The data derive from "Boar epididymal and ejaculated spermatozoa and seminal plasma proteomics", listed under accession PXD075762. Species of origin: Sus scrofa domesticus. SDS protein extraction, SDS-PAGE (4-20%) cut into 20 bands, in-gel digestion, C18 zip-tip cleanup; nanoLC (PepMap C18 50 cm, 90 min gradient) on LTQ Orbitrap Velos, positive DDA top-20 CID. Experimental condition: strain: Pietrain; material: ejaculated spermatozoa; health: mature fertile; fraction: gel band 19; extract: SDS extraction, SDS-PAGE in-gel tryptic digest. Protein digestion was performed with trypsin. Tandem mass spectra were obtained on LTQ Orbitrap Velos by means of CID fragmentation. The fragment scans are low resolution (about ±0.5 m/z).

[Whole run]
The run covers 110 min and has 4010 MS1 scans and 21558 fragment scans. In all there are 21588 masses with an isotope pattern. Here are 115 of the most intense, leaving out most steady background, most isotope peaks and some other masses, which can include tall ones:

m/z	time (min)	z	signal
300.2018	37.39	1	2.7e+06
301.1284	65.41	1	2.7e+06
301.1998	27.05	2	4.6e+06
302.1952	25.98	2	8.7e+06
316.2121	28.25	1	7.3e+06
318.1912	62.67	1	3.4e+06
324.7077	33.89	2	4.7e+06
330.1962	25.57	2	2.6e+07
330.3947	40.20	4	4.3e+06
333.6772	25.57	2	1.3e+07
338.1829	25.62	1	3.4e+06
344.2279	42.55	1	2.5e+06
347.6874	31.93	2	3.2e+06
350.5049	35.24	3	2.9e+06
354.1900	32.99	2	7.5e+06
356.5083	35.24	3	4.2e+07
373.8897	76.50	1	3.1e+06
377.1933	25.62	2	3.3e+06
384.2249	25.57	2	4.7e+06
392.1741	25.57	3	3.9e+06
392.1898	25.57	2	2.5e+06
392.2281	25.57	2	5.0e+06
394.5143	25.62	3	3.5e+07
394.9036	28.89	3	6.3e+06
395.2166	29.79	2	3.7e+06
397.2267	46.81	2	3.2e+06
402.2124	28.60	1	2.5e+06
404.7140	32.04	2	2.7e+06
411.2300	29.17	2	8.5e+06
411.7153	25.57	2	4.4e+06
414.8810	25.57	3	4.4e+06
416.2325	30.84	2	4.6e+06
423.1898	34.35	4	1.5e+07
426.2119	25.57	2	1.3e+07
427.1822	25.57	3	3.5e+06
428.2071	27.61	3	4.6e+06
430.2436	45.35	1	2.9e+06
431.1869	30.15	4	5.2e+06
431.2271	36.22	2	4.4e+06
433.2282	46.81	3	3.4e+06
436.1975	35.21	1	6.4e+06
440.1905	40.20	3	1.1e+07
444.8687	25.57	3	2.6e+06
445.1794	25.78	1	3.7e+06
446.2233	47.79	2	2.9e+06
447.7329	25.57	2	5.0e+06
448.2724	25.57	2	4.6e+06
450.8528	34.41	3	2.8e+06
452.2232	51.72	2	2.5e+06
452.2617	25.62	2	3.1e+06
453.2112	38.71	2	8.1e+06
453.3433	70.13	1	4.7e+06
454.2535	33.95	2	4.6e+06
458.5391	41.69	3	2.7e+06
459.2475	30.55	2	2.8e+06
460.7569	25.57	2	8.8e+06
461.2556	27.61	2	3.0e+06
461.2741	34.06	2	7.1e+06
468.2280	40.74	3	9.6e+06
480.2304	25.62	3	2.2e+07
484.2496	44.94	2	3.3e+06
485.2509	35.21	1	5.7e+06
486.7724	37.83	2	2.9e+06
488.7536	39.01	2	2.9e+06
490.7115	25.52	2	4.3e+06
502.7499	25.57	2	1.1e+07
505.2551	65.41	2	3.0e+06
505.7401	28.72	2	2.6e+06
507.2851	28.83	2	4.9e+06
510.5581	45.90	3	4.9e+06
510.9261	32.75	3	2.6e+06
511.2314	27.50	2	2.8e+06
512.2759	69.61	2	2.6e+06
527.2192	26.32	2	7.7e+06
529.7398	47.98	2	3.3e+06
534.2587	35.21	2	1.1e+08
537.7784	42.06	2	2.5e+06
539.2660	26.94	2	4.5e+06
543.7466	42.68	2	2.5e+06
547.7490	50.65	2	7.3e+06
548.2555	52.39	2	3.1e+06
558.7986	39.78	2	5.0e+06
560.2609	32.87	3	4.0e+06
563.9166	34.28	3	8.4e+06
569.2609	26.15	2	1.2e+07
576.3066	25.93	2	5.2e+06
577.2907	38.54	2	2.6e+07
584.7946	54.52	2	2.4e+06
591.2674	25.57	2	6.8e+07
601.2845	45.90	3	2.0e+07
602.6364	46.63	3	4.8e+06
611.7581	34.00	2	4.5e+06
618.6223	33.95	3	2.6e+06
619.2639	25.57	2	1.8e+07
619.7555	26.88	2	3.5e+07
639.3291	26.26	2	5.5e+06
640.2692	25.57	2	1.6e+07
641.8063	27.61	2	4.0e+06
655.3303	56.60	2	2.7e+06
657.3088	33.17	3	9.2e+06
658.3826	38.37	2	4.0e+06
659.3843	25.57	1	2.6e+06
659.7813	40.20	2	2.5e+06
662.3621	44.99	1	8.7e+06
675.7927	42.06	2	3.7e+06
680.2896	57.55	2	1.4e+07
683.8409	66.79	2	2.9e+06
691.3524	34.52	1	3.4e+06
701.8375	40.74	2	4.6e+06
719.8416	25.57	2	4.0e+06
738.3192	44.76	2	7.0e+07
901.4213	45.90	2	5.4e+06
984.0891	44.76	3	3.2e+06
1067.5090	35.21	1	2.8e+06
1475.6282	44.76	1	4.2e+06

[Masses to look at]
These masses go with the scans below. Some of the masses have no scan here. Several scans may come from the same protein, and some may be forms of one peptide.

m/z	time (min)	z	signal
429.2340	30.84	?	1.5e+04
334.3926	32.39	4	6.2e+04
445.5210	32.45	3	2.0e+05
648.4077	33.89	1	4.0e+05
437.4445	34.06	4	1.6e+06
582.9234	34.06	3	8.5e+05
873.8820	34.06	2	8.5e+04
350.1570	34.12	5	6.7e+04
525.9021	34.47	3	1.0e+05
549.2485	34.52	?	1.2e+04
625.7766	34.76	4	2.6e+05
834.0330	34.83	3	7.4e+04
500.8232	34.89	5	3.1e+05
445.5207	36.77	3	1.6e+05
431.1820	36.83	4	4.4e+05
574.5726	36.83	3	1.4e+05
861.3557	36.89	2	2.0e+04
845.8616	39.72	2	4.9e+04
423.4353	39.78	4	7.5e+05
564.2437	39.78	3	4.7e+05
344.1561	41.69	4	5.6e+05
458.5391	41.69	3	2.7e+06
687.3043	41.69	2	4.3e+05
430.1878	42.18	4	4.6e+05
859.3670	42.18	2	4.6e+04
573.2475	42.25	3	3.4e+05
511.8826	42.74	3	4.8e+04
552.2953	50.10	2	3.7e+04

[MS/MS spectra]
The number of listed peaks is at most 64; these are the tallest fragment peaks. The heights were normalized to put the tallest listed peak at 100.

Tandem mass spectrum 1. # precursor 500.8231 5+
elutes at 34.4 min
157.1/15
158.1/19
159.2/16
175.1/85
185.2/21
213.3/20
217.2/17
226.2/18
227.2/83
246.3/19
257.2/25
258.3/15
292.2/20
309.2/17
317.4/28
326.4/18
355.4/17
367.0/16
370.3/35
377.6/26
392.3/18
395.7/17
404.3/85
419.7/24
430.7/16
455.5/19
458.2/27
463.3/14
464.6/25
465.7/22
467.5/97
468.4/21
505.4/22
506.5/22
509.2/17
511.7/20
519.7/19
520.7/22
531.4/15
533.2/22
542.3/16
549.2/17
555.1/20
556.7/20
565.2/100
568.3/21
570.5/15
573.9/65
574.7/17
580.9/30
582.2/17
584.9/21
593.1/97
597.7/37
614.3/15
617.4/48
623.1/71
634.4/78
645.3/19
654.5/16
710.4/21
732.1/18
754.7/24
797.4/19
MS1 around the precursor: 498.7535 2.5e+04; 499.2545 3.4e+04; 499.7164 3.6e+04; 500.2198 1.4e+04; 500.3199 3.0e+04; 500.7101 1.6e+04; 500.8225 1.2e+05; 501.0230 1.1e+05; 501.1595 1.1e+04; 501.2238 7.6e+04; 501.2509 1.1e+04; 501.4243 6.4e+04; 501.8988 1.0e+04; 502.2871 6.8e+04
Ions assigned: y1 = 175.1, y2 = 246.3, y3 = 317.4, y4 = 404.3, y5 = 505.4, y7 = 797.4, y11^2+ = 654.5, y15^3+ = 623.1, b5 = 634.4, b9^2+ = 597.7, b2-17 = 227.2
Interpretation: NEKFDFGHW(+31.99)GHC(+57.02)REYTSAAR
Posterior probability: 80%
Runners-up: nothing close

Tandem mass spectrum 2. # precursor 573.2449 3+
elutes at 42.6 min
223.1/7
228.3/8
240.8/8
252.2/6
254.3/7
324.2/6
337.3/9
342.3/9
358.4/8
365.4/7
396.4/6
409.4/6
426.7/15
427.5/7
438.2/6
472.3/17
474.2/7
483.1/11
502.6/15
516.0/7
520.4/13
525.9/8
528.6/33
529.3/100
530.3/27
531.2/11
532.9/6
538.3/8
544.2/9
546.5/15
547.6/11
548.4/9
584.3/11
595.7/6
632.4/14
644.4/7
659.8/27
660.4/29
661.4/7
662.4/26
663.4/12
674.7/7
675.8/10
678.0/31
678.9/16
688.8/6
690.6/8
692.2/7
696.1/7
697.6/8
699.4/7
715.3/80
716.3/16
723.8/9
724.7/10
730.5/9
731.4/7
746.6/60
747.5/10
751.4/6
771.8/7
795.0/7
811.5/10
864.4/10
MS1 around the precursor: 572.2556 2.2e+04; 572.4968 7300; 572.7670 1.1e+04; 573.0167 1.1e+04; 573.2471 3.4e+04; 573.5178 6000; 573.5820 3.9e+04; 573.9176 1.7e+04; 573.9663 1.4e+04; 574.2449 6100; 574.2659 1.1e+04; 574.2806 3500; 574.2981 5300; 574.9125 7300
Ions assigned: y3 = 472.3, y4 = 529.3, y5 = 715.3, y5^2+ = 358.4, y6^2+ = 426.7, y8^2+ = 528.6, y10^2+ = 659.8, y11^2+ = 723.8, b5 = 662.4, b8^2+ = 502.6, b5-18 = 644.4, b5 isotope = 663.4, y5 isotope = 716.3
Interpretation: (+27.99)-NEKFDFGHWGHC(+57.02)R
Posterior probability: 85%
Runners-up: nothing close

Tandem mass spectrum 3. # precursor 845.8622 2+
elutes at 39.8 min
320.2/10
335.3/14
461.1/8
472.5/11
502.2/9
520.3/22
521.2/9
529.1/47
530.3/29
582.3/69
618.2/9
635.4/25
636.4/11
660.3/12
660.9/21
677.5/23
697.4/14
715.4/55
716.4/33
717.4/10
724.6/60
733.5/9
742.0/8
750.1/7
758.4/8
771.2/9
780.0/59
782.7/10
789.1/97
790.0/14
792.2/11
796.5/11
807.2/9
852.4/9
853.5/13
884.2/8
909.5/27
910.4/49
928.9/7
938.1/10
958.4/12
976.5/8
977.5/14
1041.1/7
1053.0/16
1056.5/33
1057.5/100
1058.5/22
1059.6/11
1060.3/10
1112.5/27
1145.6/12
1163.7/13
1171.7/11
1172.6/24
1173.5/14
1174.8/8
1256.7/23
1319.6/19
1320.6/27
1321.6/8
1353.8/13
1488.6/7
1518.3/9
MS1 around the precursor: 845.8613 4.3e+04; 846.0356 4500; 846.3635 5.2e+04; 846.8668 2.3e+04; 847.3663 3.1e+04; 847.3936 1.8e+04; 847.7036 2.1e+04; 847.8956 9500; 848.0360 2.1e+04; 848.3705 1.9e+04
Ions assigned: no assignments
Interpretation: unidentified

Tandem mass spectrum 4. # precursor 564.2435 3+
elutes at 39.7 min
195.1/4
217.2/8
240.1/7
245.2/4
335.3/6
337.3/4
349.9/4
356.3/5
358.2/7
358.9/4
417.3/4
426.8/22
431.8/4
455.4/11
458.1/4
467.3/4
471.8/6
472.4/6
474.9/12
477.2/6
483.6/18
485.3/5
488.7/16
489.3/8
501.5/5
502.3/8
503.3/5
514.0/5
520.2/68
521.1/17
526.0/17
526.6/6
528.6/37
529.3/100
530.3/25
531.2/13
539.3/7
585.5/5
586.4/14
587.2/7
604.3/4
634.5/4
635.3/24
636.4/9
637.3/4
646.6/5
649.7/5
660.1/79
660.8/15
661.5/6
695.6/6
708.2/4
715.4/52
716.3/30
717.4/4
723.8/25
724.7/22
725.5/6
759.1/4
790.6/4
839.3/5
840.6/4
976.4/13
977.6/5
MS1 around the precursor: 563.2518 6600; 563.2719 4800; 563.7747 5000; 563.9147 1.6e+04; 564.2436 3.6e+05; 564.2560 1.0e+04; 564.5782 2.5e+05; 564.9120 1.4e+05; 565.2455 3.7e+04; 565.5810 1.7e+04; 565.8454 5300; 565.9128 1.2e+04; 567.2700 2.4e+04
Compared with scan 2, the neutral mass is about 27.00 Da lighter. Shared peaks include that scan's y4, y5, y5^2+, y6^2+, y8^2+, y10^2+ and y11^2+. Moved by the same mass, divided by the ion's charge: that scan's b5 to 635.3, b8^2+ to 488.7.
Ions assigned: y4 = 529.3, y5 = 715.4, y5^2+ = 358.2, y6^2+ = 426.8, y7^2+ = 455.4, y8^2+ = 528.6, y9^2+ = 586.4, y10^2+ = 660.1, y11^2+ = 723.8, y12^3+ = 526.0, b2 = 245.2, b4 = 520.2, b5 = 635.3, b7 = 839.3, b8 = 976.4, b8^2+ = 488.7, b4-18 = 502.3, a2 = 217.2, b4 isotope = 521.1, y4 isotope = 530.3, b5 isotope = 636.4, y5 isotope = 716.3
Interpretation: N(+0.98)EKFDFGHWGHC(+57.02)R
Posterior probability: 98%
Runners-up: nothing close

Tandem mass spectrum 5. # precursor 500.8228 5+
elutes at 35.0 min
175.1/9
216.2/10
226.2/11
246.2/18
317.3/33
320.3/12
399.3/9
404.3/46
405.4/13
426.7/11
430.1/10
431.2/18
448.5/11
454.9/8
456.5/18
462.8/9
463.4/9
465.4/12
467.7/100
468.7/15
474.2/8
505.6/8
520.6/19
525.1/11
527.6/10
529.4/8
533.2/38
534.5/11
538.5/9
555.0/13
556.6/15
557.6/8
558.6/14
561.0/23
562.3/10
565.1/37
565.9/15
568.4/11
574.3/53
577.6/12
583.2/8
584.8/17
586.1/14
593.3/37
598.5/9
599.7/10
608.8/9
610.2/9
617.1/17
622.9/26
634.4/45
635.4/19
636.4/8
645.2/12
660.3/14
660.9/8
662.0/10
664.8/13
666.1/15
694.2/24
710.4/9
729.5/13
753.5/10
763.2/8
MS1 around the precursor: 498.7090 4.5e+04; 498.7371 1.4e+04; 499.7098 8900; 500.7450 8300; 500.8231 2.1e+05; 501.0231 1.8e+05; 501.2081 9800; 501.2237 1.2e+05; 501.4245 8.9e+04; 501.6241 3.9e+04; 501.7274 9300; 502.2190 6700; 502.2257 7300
Ions assigned: y1 = 175.1, y2 = 246.2, y3 = 317.3, y4 = 404.3, y5 = 505.6, y14^3+ = 574.3, b5 = 634.4, b2-18 = 226.2, a2 = 216.2, y4 isotope = 405.4, b5 isotope = 635.4
Interpretation: NEKFDFGHW(+31.99)GHC(+57.02)REYTSAAR
Posterior probability: 80%
Runners-up: nothing close

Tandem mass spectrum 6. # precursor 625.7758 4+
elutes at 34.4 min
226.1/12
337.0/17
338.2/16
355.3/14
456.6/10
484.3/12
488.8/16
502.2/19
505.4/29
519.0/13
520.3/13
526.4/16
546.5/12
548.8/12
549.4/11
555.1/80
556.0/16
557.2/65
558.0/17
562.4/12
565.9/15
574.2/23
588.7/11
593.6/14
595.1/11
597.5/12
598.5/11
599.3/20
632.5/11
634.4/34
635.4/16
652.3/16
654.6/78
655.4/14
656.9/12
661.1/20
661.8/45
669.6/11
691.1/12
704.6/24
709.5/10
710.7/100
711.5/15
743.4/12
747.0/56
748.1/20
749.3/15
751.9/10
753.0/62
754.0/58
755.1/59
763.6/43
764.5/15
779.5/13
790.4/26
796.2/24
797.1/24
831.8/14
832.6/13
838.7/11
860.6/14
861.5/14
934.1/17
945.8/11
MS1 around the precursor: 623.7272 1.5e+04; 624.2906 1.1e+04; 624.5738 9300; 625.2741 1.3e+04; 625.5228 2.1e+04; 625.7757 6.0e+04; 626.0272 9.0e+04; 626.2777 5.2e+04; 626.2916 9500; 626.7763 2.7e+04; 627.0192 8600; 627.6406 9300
Ions assigned: no assignments
Interpretation: no confident match

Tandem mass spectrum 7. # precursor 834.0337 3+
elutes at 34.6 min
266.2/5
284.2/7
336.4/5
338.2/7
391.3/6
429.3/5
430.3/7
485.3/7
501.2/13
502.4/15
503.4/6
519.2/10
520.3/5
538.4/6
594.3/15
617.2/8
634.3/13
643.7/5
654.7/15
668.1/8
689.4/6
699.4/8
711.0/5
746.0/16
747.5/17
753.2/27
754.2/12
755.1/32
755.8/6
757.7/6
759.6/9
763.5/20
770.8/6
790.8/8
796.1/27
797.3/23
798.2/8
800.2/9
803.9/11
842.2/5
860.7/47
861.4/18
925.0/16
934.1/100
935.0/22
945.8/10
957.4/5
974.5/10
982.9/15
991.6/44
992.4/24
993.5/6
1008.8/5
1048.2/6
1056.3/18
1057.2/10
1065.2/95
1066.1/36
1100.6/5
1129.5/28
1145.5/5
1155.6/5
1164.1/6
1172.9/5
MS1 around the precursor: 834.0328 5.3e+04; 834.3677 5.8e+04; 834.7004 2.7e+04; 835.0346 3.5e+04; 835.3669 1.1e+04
Ions assigned: y6 = 668.1, y11^2+ = 654.7, y12^2+ = 763.5, y14^2+ = 860.7, y15^2+ = 934.1, y16^2+ = 991.6, y17^2+ = 1065.2, y18^2+ = 1129.5, y19^3+ = 796.1, b4 = 519.2, b5 = 634.3, b6^2+ = 391.3, y15-18^2+ = 925.0, b4-18 = 501.2, b8-18 = 957.4
Interpretation: NEKFDFGHW(+31.99)GHC(+57.02)REYTSAAR
Posterior probability: 35%
Runners-up: nothing close

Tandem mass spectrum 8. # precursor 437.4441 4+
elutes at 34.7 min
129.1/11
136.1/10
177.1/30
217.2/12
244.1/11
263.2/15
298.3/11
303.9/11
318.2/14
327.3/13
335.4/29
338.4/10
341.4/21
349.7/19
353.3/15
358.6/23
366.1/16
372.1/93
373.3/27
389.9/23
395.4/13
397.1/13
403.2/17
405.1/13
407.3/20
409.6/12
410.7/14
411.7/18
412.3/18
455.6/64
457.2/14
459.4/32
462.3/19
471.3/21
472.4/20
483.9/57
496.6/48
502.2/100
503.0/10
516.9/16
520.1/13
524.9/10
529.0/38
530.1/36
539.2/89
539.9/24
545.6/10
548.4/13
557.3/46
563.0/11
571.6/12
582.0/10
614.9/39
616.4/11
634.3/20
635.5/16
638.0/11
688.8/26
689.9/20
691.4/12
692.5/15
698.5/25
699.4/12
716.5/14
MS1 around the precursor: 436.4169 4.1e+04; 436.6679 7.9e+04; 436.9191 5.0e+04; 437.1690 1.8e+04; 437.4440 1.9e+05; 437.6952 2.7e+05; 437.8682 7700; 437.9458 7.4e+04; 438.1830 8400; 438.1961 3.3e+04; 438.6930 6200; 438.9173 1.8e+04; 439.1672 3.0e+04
Compared with scan 4, this peptide measures about 56.04 Da heavier. Shared peaks include scan 4's y4. Shifted by that mass, divided by the ion's charge: that scan's b8^2+ to 516.9, y9^2+ to 614.9.
Ions assigned: y4 = 529.0, y6^2+ = 455.6, y7^2+ = 483.9, y8^2+ = 557.3, y9^2+ = 614.9, y10^3+ = 459.4, b2 = 244.1, b5 = 634.3, b8^2+ = 516.9, b3 or y8^3+ = 372.1, y11^3+ or b4-17 = 502.2
Interpretation: NEKFDFGH(+57.02)WGHC(+57.02)R
Posterior probability: 85%
Runners-up: nothing close

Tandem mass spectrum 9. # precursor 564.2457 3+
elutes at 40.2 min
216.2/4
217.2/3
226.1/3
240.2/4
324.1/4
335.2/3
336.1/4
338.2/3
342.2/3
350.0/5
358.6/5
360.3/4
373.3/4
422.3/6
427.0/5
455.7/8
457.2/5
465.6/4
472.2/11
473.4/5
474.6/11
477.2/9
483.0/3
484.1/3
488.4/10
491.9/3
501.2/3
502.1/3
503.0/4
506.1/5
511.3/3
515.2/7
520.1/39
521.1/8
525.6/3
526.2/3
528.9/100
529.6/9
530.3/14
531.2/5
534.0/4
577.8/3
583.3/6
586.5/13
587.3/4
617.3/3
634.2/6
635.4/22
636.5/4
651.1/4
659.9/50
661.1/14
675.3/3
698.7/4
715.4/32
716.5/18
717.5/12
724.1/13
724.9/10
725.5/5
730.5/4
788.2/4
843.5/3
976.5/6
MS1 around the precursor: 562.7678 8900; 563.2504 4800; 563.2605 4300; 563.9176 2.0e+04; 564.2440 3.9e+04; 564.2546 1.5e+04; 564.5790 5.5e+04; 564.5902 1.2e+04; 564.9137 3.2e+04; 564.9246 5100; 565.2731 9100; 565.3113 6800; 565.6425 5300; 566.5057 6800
The same precursor as scan 4 and at about the same time. Recurring here: that scan's b5, b8, y5, y6^2+, y8^2+, y9^2+, y10^2+ and y11^2+.
Ions assigned: y2 = 335.2, y3 = 472.2, y5 = 715.4, y6^2+ = 427.0, y8^2+ = 528.9, y9^2+ = 586.5, y10^2+ = 659.9, y11^2+ = 724.1, b3 = 373.3, b5 = 635.4, b8 = 976.5, y4-18 = 511.3, b5-18 = 617.3, b5 isotope = 636.5, y5 isotope = 716.5
Interpretation: N(+0.98)EKFDFGHWGHC(+57.02)R
Posterior probability: 65%
Runners-up: nothing close

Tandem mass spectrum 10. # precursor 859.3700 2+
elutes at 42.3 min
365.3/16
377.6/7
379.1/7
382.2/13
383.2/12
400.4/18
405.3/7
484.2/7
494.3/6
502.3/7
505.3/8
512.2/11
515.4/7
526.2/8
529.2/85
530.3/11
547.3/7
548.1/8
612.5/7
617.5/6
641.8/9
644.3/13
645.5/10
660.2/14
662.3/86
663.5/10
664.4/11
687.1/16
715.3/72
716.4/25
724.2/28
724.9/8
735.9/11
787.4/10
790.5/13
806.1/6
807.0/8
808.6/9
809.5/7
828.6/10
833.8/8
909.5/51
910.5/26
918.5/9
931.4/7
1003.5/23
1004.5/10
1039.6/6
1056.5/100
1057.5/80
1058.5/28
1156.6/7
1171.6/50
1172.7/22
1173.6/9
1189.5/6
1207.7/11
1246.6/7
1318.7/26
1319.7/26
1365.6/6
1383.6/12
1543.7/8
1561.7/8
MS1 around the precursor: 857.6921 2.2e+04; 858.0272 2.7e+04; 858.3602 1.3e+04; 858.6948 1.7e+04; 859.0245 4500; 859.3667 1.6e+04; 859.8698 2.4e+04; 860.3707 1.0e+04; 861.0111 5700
The same neutral mass as scan 2, in a different charge state and at about the same time. Shared peaks include that scan's b5, b8^2+, y4, y5, y10^2+ and y11^2+.
Ions assigned: y4 = 529.2, y5 = 715.3, y7 = 909.5, y8 = 1056.5, y9 = 1171.6, y10 = 1318.7, y10^2+ = 660.2, y11^2+ = 724.2, b3 = 400.4, b4 = 547.3, b5 = 662.3, b6^2+ = 405.3, b8 = 1003.5, b8^2+ = 502.3, b9 = 1189.5, b10 = 1246.6, b11 = 1383.6, b12 = 1543.7, y4-17 = 512.2, y8-17 = 1039.6, b3-18 = 382.2, b5-18 = 644.3, b11-18 = 1365.6, b5 isotope = 663.5, y5 isotope = 716.4, y7 isotope = 910.5, b8 isotope = 1004.5, y8 isotope = 1057.5, y9 isotope = 1172.7, y10 isotope = 1319.7
Interpretation: (+27.99)-NEKFDFGHWGHC(+57.02)R
Posterior probability: 85%
Runners-up: nothing close

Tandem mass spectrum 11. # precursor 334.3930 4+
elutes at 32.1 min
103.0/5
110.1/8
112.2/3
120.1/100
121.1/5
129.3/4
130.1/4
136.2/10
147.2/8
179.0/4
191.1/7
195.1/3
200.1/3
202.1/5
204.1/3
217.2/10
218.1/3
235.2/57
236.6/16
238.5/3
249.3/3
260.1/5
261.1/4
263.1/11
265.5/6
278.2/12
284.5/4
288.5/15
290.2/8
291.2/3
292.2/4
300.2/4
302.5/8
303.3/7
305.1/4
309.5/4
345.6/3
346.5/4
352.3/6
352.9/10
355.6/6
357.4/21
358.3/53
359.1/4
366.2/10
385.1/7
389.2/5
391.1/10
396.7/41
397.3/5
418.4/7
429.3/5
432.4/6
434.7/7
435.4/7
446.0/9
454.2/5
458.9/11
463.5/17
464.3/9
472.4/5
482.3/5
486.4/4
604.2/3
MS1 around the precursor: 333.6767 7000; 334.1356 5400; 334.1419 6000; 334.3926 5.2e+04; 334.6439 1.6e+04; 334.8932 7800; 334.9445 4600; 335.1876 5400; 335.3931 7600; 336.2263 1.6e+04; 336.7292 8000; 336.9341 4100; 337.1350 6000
Ions assigned: y3^2+ = 236.6, y5^2+ = 366.2, y6^3+ = 290.2, y7^2+ = 463.5, y8^3+ = 358.3, y9^3+ = 396.7, b2 = 263.1, b5 = 604.2, a2 = 235.2, imm H = 110.1, imm F = 120.1
Interpretation: FDFGHW(+15.99)GHC(+57.02)R
Posterior probability: 60%
Runners-up: nothing close

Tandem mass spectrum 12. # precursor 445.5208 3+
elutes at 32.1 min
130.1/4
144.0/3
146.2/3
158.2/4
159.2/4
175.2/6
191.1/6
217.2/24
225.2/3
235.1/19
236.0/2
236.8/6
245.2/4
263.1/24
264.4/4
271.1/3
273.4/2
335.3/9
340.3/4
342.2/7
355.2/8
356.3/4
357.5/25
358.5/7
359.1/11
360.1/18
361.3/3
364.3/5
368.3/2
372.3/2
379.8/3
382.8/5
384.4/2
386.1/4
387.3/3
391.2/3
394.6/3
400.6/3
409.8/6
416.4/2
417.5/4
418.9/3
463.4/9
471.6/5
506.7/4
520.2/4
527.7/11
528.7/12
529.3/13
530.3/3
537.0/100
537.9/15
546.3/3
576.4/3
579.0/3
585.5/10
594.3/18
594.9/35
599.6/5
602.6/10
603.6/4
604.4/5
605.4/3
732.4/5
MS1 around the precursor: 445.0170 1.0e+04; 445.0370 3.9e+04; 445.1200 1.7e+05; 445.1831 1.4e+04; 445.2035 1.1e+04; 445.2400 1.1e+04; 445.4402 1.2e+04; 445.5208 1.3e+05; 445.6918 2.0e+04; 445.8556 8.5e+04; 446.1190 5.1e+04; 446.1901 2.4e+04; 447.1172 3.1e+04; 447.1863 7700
Ions assigned: y1 = 175.2, y2 = 335.3, y4 = 529.3, y7^2+ = 463.4, y8^2+ = 537.0, y9^2+ = 594.3, b2 = 263.1, b5 = 604.4, y9-18^2+ = 585.5, a2 = 235.1, y4 isotope = 530.3, b5 isotope = 605.4
Interpretation: FDFGHW(+15.99)GHC(+57.02)R
Posterior probability: 50%
Runners-up: FDFGH(+15.99)WGHC(+57.02)R 25%

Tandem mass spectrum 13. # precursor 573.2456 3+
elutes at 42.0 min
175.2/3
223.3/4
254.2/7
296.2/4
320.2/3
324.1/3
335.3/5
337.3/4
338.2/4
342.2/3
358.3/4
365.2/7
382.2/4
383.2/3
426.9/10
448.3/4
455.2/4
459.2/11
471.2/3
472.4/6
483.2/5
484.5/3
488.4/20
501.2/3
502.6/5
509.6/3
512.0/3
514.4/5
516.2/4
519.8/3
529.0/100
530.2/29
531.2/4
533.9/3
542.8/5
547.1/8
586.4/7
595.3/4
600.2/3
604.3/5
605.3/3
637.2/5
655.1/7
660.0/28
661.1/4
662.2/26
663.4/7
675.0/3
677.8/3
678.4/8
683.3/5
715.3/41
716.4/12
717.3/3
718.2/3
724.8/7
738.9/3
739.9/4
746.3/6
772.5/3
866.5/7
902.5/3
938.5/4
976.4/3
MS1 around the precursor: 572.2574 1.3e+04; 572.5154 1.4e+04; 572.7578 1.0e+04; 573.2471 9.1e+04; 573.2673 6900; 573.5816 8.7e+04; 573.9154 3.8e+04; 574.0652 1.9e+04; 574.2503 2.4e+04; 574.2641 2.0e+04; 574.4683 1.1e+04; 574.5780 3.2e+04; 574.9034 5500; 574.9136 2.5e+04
Same precursor as scan 2. The peaks in common include that scan's b5, y3, y5, y6^2+ and y10^2+.
Ions assigned: y1 = 175.2, y3 = 472.4, y5 = 715.3, y6^2+ = 426.9, y10^2+ = 660.0, b5 = 662.2, b3-18 = 382.2, y8^2+ or y4 = 529.0, y5 isotope = 716.4
Interpretation: (+27.99)-NEKFDFGHWGHC(+57.02)R
Posterior probability: 85%
Runners-up: nothing close

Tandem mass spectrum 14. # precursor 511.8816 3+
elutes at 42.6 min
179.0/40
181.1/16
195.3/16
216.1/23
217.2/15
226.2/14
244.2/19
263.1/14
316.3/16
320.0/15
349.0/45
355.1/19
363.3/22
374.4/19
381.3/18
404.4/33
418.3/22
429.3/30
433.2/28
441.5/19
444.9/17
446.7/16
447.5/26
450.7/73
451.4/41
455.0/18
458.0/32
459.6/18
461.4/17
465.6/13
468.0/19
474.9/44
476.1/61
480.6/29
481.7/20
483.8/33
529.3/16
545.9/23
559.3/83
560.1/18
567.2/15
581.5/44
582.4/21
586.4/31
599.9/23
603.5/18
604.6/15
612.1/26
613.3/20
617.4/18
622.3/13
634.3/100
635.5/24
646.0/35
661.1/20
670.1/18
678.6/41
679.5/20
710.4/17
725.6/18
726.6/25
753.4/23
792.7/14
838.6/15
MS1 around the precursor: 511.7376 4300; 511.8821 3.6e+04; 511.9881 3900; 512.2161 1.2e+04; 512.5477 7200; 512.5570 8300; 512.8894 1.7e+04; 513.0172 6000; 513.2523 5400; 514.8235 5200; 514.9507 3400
Against scan 8, this peptide measures about 213.12 Da lighter. Shared peaks include that scan's b2 and b5. Moved by the same mass, divided by the ion's charge: that scan's y4 to 316.3 (y2 here), y8^2+ to 450.7 (y7^2+ here).
Ions assigned: y1 = 179.0, y2 = 316.3, y4 = 559.3, y6 = 753.4, y7^2+ = 450.7, y10^2+ = 646.0, y11^2+ = 710.4, b2 = 244.2, b5 = 634.3, b7 = 838.6, b9^2+ = 581.5, b11^2+ = 678.6, a2 = 216.1, y4 isotope = 560.1
Interpretation: NEKFDFGHWGHC(+57.02)
Posterior probability: 99%
Runners-up: nothing close

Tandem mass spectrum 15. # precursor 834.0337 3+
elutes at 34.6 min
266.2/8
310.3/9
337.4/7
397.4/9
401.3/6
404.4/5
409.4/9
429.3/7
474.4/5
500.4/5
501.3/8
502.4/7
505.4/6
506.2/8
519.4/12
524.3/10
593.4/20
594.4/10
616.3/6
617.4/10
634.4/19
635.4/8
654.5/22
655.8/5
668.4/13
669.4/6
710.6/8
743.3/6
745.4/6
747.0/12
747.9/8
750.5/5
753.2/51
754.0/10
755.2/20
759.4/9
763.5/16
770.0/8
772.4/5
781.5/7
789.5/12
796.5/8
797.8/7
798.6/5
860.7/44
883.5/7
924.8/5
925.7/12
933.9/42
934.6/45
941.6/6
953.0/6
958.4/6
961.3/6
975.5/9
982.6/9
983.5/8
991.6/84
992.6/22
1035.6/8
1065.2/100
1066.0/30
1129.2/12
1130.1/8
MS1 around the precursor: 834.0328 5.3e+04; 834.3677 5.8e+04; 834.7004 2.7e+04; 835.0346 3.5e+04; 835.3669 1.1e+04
Relative to scan 8, this peptide measures about 753.33 Da heavier. The peaks in common include that scan's b5. Shifted by that mass, divided by the ion's charge: that scan's y7^2+ to 860.7 (y14^2+ here), y8^2+ to 933.9 (y15^2+ here), y9^2+ to 991.6 (y16^2+ here).
Ions assigned: y4 = 404.4, y5 = 505.4, y6 = 668.4, y11^2+ = 654.5, y14^2+ = 860.7, y15^2+ = 933.9, y16^2+ = 991.6, y17^2+ = 1065.2, y18^2+ = 1129.2, y18^3+ = 753.2, b4 = 519.4, b5 = 634.4, b6 = 781.5, b8 = 975.5, y16-18^2+ = 982.6, b4-18 = 501.3, b5-18 = 616.3, y12^2+ or b6-18 = 763.5, b5 isotope = 635.4, y6 isotope = 669.4
Interpretation: NEKFDFGHW(+31.99)GHC(+57.02)REYTSAAR
Posterior probability: 85%
Runners-up: nothing close

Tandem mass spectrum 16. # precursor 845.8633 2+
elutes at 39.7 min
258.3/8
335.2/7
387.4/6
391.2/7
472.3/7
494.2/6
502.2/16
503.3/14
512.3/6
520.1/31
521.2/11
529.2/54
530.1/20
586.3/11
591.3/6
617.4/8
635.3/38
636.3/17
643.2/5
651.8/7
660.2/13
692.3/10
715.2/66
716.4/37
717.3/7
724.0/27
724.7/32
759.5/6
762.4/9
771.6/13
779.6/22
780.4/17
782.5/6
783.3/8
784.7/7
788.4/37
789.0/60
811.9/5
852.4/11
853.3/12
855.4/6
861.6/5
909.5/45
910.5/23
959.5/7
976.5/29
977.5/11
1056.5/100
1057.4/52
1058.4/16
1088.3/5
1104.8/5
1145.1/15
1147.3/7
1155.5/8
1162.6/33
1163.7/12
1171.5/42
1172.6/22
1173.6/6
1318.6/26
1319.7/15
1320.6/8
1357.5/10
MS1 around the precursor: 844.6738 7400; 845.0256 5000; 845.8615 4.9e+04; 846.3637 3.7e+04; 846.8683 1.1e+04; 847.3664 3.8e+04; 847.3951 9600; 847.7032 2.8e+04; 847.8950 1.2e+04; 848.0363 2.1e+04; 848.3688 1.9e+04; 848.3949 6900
Same neutral mass as scan 4, in a different charge state and at about the same time. Recurring here: scan 4's b4, b5, b8, y4, y5, y9^2+, y10^2+ and y11^2+.
Ions assigned: y2 = 335.2, y3 = 472.3, y4 = 529.2, y5 = 715.2, y6 = 852.4, y7 = 909.5, y8 = 1056.5, y9 = 1171.5, y9^2+ = 586.3, y10 = 1318.6, y10^2+ = 660.2, y11^2+ = 724.0, y12^2+ = 788.4, b4 = 520.1, b5 = 635.3, b6 = 782.5, b8 = 976.5, b9 = 1162.6, y4-17 = 512.3, y12-18^2+ = 779.6, b4-18 = 502.2, b5-18 = 617.4, b8-17 = 959.5, b4 isotope = 521.2, y4 isotope = 530.1, b5 isotope = 636.3, y5 isotope = 716.4, y7 isotope = 910.5, b8 isotope = 977.5, y8 isotope = 1057.4, b9 isotope = 1163.7, y9 isotope = 1172.6, y10 isotope = 1319.7
Interpretation: N(+0.98)EKFDFGHWGHC(+57.02)R
Posterior probability: 98%
Runners-up: nothing close

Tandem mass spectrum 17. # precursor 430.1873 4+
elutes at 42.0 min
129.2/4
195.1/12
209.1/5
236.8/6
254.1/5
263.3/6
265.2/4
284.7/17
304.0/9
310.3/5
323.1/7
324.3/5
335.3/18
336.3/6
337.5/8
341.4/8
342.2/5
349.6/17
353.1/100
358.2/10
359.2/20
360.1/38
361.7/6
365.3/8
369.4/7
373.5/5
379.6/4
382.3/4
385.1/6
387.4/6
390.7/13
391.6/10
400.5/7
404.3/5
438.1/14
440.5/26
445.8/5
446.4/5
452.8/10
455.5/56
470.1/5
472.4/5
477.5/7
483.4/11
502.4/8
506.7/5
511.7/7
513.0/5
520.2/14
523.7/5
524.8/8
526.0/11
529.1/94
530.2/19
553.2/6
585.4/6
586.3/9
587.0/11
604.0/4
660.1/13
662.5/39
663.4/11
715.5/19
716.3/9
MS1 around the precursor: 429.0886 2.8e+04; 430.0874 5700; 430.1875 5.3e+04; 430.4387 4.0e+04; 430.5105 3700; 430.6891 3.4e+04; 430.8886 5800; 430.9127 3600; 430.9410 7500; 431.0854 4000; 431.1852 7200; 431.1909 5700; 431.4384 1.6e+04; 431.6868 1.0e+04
Same neutral mass as scan 13, at another charge and at about the same time. Recurring here: that scan's b5, y3, y5 and y10^2+.
Ions assigned: y2 = 335.3, y3 = 472.4, y5 = 715.5, y7^2+ = 455.5, y8^3+ = 353.1, y10^2+ = 660.1, y10^3+ = 440.5, y11^3+ = 483.4, b5 = 662.5, b8^2+ = 502.4, b3-18 = 382.3, y8^2+ or y4 = 529.1, y9^2+ or b9-18^2+ = 586.3, b5 isotope = 663.4, y5 isotope = 716.3
Interpretation: (+27.99)-NEKFDFGHWGHC(+57.02)R
Posterior probability: 85%
Runners-up: nothing close

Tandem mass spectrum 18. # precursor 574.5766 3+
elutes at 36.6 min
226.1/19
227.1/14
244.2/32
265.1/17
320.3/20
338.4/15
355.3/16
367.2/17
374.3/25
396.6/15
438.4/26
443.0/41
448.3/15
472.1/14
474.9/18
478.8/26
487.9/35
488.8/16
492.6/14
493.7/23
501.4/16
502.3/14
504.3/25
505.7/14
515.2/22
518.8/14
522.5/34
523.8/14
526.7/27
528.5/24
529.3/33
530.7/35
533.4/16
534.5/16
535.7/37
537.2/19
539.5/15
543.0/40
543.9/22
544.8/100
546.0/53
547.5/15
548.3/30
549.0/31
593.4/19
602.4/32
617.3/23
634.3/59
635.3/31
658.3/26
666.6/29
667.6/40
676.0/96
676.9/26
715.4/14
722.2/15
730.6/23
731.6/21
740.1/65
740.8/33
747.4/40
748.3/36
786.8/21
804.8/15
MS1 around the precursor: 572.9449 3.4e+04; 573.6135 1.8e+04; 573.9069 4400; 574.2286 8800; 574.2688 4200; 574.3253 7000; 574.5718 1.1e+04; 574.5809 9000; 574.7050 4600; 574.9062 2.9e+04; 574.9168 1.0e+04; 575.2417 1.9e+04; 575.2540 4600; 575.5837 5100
Relative to scan 8, this peptide measures about 25.04 Da lighter. The peaks in common include that scan's b2, b5 and y4. Moved by the same mass, divided by the ion's charge: scan 8's y6^2+ to 443.0, y8^2+ to 544.8, y9^2+ to 602.4.
Ions assigned: y3 = 472.1, y4 = 529.3, y5 = 747.4, y6^2+ = 443.0, y8^2+ = 544.8, y9^2+ = 602.4, y10^2+ = 676.0, y11^2+ = 740.1, b2 = 244.2, b5 = 634.3, b4-18 = 501.4, b5 isotope = 635.3
Interpretation: NEKFDFGHW(+31.99)GHC(+57.02)R
Posterior probability: 85%
Runners-up: nothing close

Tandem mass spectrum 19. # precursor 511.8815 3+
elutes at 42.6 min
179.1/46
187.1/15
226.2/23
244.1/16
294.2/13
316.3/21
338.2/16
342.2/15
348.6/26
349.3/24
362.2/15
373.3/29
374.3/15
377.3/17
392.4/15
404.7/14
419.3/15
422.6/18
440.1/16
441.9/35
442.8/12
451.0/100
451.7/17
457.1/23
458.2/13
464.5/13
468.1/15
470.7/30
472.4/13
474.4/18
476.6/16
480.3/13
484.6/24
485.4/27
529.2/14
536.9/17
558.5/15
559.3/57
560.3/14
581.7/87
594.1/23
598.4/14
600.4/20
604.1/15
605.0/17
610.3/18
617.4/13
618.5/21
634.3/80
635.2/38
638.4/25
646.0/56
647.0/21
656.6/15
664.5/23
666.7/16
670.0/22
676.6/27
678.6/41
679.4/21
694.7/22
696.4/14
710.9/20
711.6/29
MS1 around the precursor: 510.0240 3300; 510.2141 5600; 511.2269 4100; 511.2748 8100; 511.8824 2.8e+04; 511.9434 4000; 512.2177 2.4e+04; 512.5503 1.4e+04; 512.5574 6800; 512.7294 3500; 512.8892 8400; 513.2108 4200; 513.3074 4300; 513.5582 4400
Same precursor as scan 14 and at about the same time. The peaks in common include that scan's b2, b5, b11^2+, y1, y2, y4, y7^2+ and y10^2+.
Ions assigned: y1 = 179.1, y2 = 316.3, y3 = 373.3, y4 = 559.3, y6^2+ = 377.3, y7^2+ = 451.0, y10^2+ = 646.0, b2 = 244.1, b5 = 634.3, b11^2+ = 678.6, y9^2+ or b9^2+ = 581.7, y4 isotope = 560.3, b5 isotope = 635.2
Interpretation: NEKFDFGHWGHC(+57.02)
Posterior probability: 99%
Runners-up: nothing close

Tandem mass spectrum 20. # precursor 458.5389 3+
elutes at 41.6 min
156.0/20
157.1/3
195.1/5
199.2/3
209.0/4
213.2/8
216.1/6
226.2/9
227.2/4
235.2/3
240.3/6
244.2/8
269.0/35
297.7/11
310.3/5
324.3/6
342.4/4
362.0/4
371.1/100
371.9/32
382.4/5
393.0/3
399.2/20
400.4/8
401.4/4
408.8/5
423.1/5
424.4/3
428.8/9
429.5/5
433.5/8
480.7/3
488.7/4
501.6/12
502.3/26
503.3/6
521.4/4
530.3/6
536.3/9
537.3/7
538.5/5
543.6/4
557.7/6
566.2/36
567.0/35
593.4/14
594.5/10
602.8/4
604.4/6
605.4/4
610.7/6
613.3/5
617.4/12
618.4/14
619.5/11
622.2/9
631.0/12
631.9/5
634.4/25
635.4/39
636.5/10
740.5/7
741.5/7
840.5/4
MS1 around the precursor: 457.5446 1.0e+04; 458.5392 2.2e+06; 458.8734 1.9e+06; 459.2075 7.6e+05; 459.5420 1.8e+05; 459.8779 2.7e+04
Relative to scan 19, this peptide measures about 160.03 Da lighter. Recurring here: scan 19's b2 and b5. Moved by the same mass, divided by the ion's charge: that scan's y2 to 156.0 (y1 here), y3 to 213.2 (y2 here), y4 to 399.2 (y3 here), y7^2+ to 371.1 (y6^2+ here), y10^2+ to 566.2 (y9^2+ here).
Ions assigned: y1 = 156.0, y2 = 213.2, y3 = 399.2, y4 = 536.3, y4^2+ = 269.0, y5 = 593.4, y6 = 740.5, y6^2+ = 371.1, y9^2+ = 566.2, b2 = 244.2, b5 = 634.4, b2-18 = 226.2, b5-17 = 617.4
Interpretation: NEKFDFGHWGH
Posterior probability: 99%
Runners-up: nothing close

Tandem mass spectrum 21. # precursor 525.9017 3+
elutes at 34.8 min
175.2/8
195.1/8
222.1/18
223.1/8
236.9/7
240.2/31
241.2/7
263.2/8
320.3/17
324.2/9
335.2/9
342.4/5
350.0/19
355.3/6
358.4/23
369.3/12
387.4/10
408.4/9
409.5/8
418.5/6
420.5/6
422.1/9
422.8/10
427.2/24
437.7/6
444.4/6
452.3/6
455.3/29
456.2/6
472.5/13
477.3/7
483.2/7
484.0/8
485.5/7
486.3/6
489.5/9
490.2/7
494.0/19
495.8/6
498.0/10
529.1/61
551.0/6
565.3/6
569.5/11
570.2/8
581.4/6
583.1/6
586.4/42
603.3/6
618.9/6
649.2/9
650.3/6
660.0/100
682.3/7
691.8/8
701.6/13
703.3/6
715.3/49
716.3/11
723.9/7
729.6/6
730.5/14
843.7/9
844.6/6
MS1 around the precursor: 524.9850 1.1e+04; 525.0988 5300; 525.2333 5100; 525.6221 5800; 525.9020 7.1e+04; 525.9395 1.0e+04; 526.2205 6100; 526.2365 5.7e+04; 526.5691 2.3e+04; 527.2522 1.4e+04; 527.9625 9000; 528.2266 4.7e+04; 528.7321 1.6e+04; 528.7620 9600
Relative to scan 4, this peptide measures about 115.03 Da lighter. The peaks in common include scan 4's y5, y5^2+, y7^2+, y9^2+, y10^2+ and y11^2+.
Ions assigned: y1 = 175.2, y2 = 335.2, y3 = 472.5, y5 = 715.3, y5^2+ = 358.4, y7^2+ = 455.3, y9^2+ = 586.4, y10^2+ = 660.0, y11^2+ = 723.9, b11^2+ = 701.6, b2-18 = 240.2, b3-18 = 387.4, y8^2+ or y4 = 529.1, y5 isotope = 716.3
Interpretation: EKFDFGHWGHC(+57.02)R
Posterior probability: 99%
Runners-up: nothing close

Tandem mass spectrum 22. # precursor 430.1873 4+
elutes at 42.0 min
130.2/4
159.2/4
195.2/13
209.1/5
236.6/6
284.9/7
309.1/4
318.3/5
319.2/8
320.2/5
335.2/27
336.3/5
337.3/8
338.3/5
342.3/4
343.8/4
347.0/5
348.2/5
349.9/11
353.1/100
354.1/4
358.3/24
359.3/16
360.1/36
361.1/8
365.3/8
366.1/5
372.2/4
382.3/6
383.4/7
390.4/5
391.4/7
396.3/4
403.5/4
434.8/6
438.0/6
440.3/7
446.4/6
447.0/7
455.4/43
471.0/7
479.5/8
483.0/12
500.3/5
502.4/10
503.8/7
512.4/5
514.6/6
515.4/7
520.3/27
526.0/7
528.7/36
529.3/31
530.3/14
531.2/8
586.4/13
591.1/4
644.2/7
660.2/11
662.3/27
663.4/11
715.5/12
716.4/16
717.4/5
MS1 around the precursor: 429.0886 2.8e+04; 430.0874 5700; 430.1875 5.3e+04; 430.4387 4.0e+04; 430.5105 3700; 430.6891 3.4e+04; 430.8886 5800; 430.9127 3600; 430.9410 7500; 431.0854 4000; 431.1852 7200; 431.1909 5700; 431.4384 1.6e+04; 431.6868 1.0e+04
The same precursor as scan 17 and at about the same time. The peaks in common include that scan's b5, b8^2+, y2, y5, y7^2+, y8^3+, y10^2+ and y11^3+.
Ions assigned: y2 = 335.2, y4 = 529.3, y5 = 715.5, y5^2+ = 358.3, y7^2+ = 455.4, y8^2+ = 528.7, y8^3+ = 353.1, y10^2+ = 660.2, y11^3+ = 483.0, b5 = 662.3, b8^2+ = 502.4, y9^2+ or b9-18^2+ = 586.4, imm W = 159.2, y4 isotope = 530.3, b5 isotope = 663.4
Interpretation: (+27.99)-NEKFDFGHWGHC(+57.02)R
Posterior probability: 85%
Runners-up: nothing close

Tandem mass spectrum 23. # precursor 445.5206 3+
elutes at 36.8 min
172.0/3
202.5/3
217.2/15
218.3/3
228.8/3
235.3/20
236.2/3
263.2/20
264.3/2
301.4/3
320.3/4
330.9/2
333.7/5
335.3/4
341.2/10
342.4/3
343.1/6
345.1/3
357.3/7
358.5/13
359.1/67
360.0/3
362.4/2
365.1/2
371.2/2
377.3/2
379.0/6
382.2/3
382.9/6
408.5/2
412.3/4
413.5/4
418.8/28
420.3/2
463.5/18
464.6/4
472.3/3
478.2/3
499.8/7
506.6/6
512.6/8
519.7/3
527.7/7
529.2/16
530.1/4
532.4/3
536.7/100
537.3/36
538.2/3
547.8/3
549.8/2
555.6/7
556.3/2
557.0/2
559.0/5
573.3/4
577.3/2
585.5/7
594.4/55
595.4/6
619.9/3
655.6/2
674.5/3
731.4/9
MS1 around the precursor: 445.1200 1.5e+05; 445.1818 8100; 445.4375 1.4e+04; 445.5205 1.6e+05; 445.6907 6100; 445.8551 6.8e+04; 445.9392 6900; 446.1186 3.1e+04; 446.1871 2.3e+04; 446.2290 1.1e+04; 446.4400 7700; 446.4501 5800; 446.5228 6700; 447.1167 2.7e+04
Relative to scan 16, the neutral mass is about 356.17 Da lighter. Recurring here: that scan's y2, y3 and y4.
Ions assigned: y2 = 335.3, y3 = 472.3, y4 = 529.2, y5 = 731.4, y7^2+ = 463.5, y8^2+ = 536.7, y8^3+ = 358.5, y9^2+ = 594.4, b2 = 263.2, a2 = 235.3, y4 isotope = 530.1
Interpretation: FDFGHW(+15.99)GHC(+57.02)R
Posterior probability: 55%
Runners-up: FDFGH(+15.99)WGHC(+57.02)R 15%

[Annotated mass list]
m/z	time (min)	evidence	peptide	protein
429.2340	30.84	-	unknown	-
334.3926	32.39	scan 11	FDFGHW(+15.99)GHC(+57.02)R (uncertain)	Sperm-associated acrosin inhibitor (P26461), if the peptide is right
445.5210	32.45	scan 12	FDFGHW(+15.99)GHC(+57.02)R (only a guess)	Sperm-associated acrosin inhibitor (P26461), if the peptide is right
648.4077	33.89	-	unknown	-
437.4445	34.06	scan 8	NEKFDFGH(+57.02)WGHC(+57.02)R	Sperm-associated acrosin inhibitor (P26461)
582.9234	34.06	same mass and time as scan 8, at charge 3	NEKFDFGH(+57.02)WGHC(+57.02)R	Sperm-associated acrosin inhibitor (P26461)
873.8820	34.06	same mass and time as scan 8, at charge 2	NEKFDFGH(+57.02)WGHC(+57.02)R	Sperm-associated acrosin inhibitor (P26461)
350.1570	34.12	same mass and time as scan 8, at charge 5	NEKFDFGH(+57.02)WGHC(+57.02)R	Sperm-associated acrosin inhibitor (P26461)
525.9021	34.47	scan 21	EKFDFGHWGHC(+57.02)R	Sperm-associated acrosin inhibitor (P26461)
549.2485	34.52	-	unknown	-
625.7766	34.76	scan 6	unknown	-
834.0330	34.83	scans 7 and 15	NEKFDFGHW(+31.99)GHC(+57.02)REYTSAAR	Sperm-associated acrosin inhibitor (P26461)
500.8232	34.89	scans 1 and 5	NEKFDFGHW(+31.99)GHC(+57.02)REYTSAAR (uncertain)	Sperm-associated acrosin inhibitor (P26461), if the peptide is right
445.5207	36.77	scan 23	FDFGHW(+15.99)GHC(+57.02)R (uncertain)	Sperm-associated acrosin inhibitor (P26461), if the peptide is right
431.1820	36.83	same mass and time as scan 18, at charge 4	NEKFDFGHW(+31.99)GHC(+57.02)R	Sperm-associated acrosin inhibitor (P26461)
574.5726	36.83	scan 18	NEKFDFGHW(+31.99)GHC(+57.02)R	Sperm-associated acrosin inhibitor (P26461)
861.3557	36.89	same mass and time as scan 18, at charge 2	NEKFDFGHW(+31.99)GHC(+57.02)R	Sperm-associated acrosin inhibitor (P26461)
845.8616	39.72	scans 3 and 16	N(+0.98)EKFDFGHWGHC(+57.02)R	Sperm-associated acrosin inhibitor (P26461)
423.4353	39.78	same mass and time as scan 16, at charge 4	N(+0.98)EKFDFGHWGHC(+57.02)R	Sperm-associated acrosin inhibitor (P26461)
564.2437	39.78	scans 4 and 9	N(+0.98)EKFDFGHWGHC(+57.02)R	Sperm-associated acrosin inhibitor (P26461)
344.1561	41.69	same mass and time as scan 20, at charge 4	NEKFDFGHWGH	Sperm-associated acrosin inhibitor (P26461)
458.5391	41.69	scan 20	NEKFDFGHWGH	Sperm-associated acrosin inhibitor (P26461)
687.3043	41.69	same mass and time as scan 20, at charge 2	NEKFDFGHWGH	Sperm-associated acrosin inhibitor (P26461)
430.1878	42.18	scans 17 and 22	(+27.99)-NEKFDFGHWGHC(+57.02)R	Sperm-associated acrosin inhibitor (P26461)
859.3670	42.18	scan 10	(+27.99)-NEKFDFGHWGHC(+57.02)R	Sperm-associated acrosin inhibitor (P26461)
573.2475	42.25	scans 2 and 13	(+27.99)-NEKFDFGHWGHC(+57.02)R	Sperm-associated acrosin inhibitor (P26461)
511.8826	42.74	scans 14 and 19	NEKFDFGHWGHC(+57.02)	Sperm-associated acrosin inhibitor (P26461)
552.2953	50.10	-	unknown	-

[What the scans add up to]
- Scans 2, 4, 8, 10, 13, 14, 15, 16, 17, 18, 19, 20, 21 and 22: 5 peptides of Sperm-associated acrosin inhibitor (P26461). These scans cover residues 77-96 of its 97 residues. Scans 1, 5, 7, 9, 11, 12 and 23 may belong here too.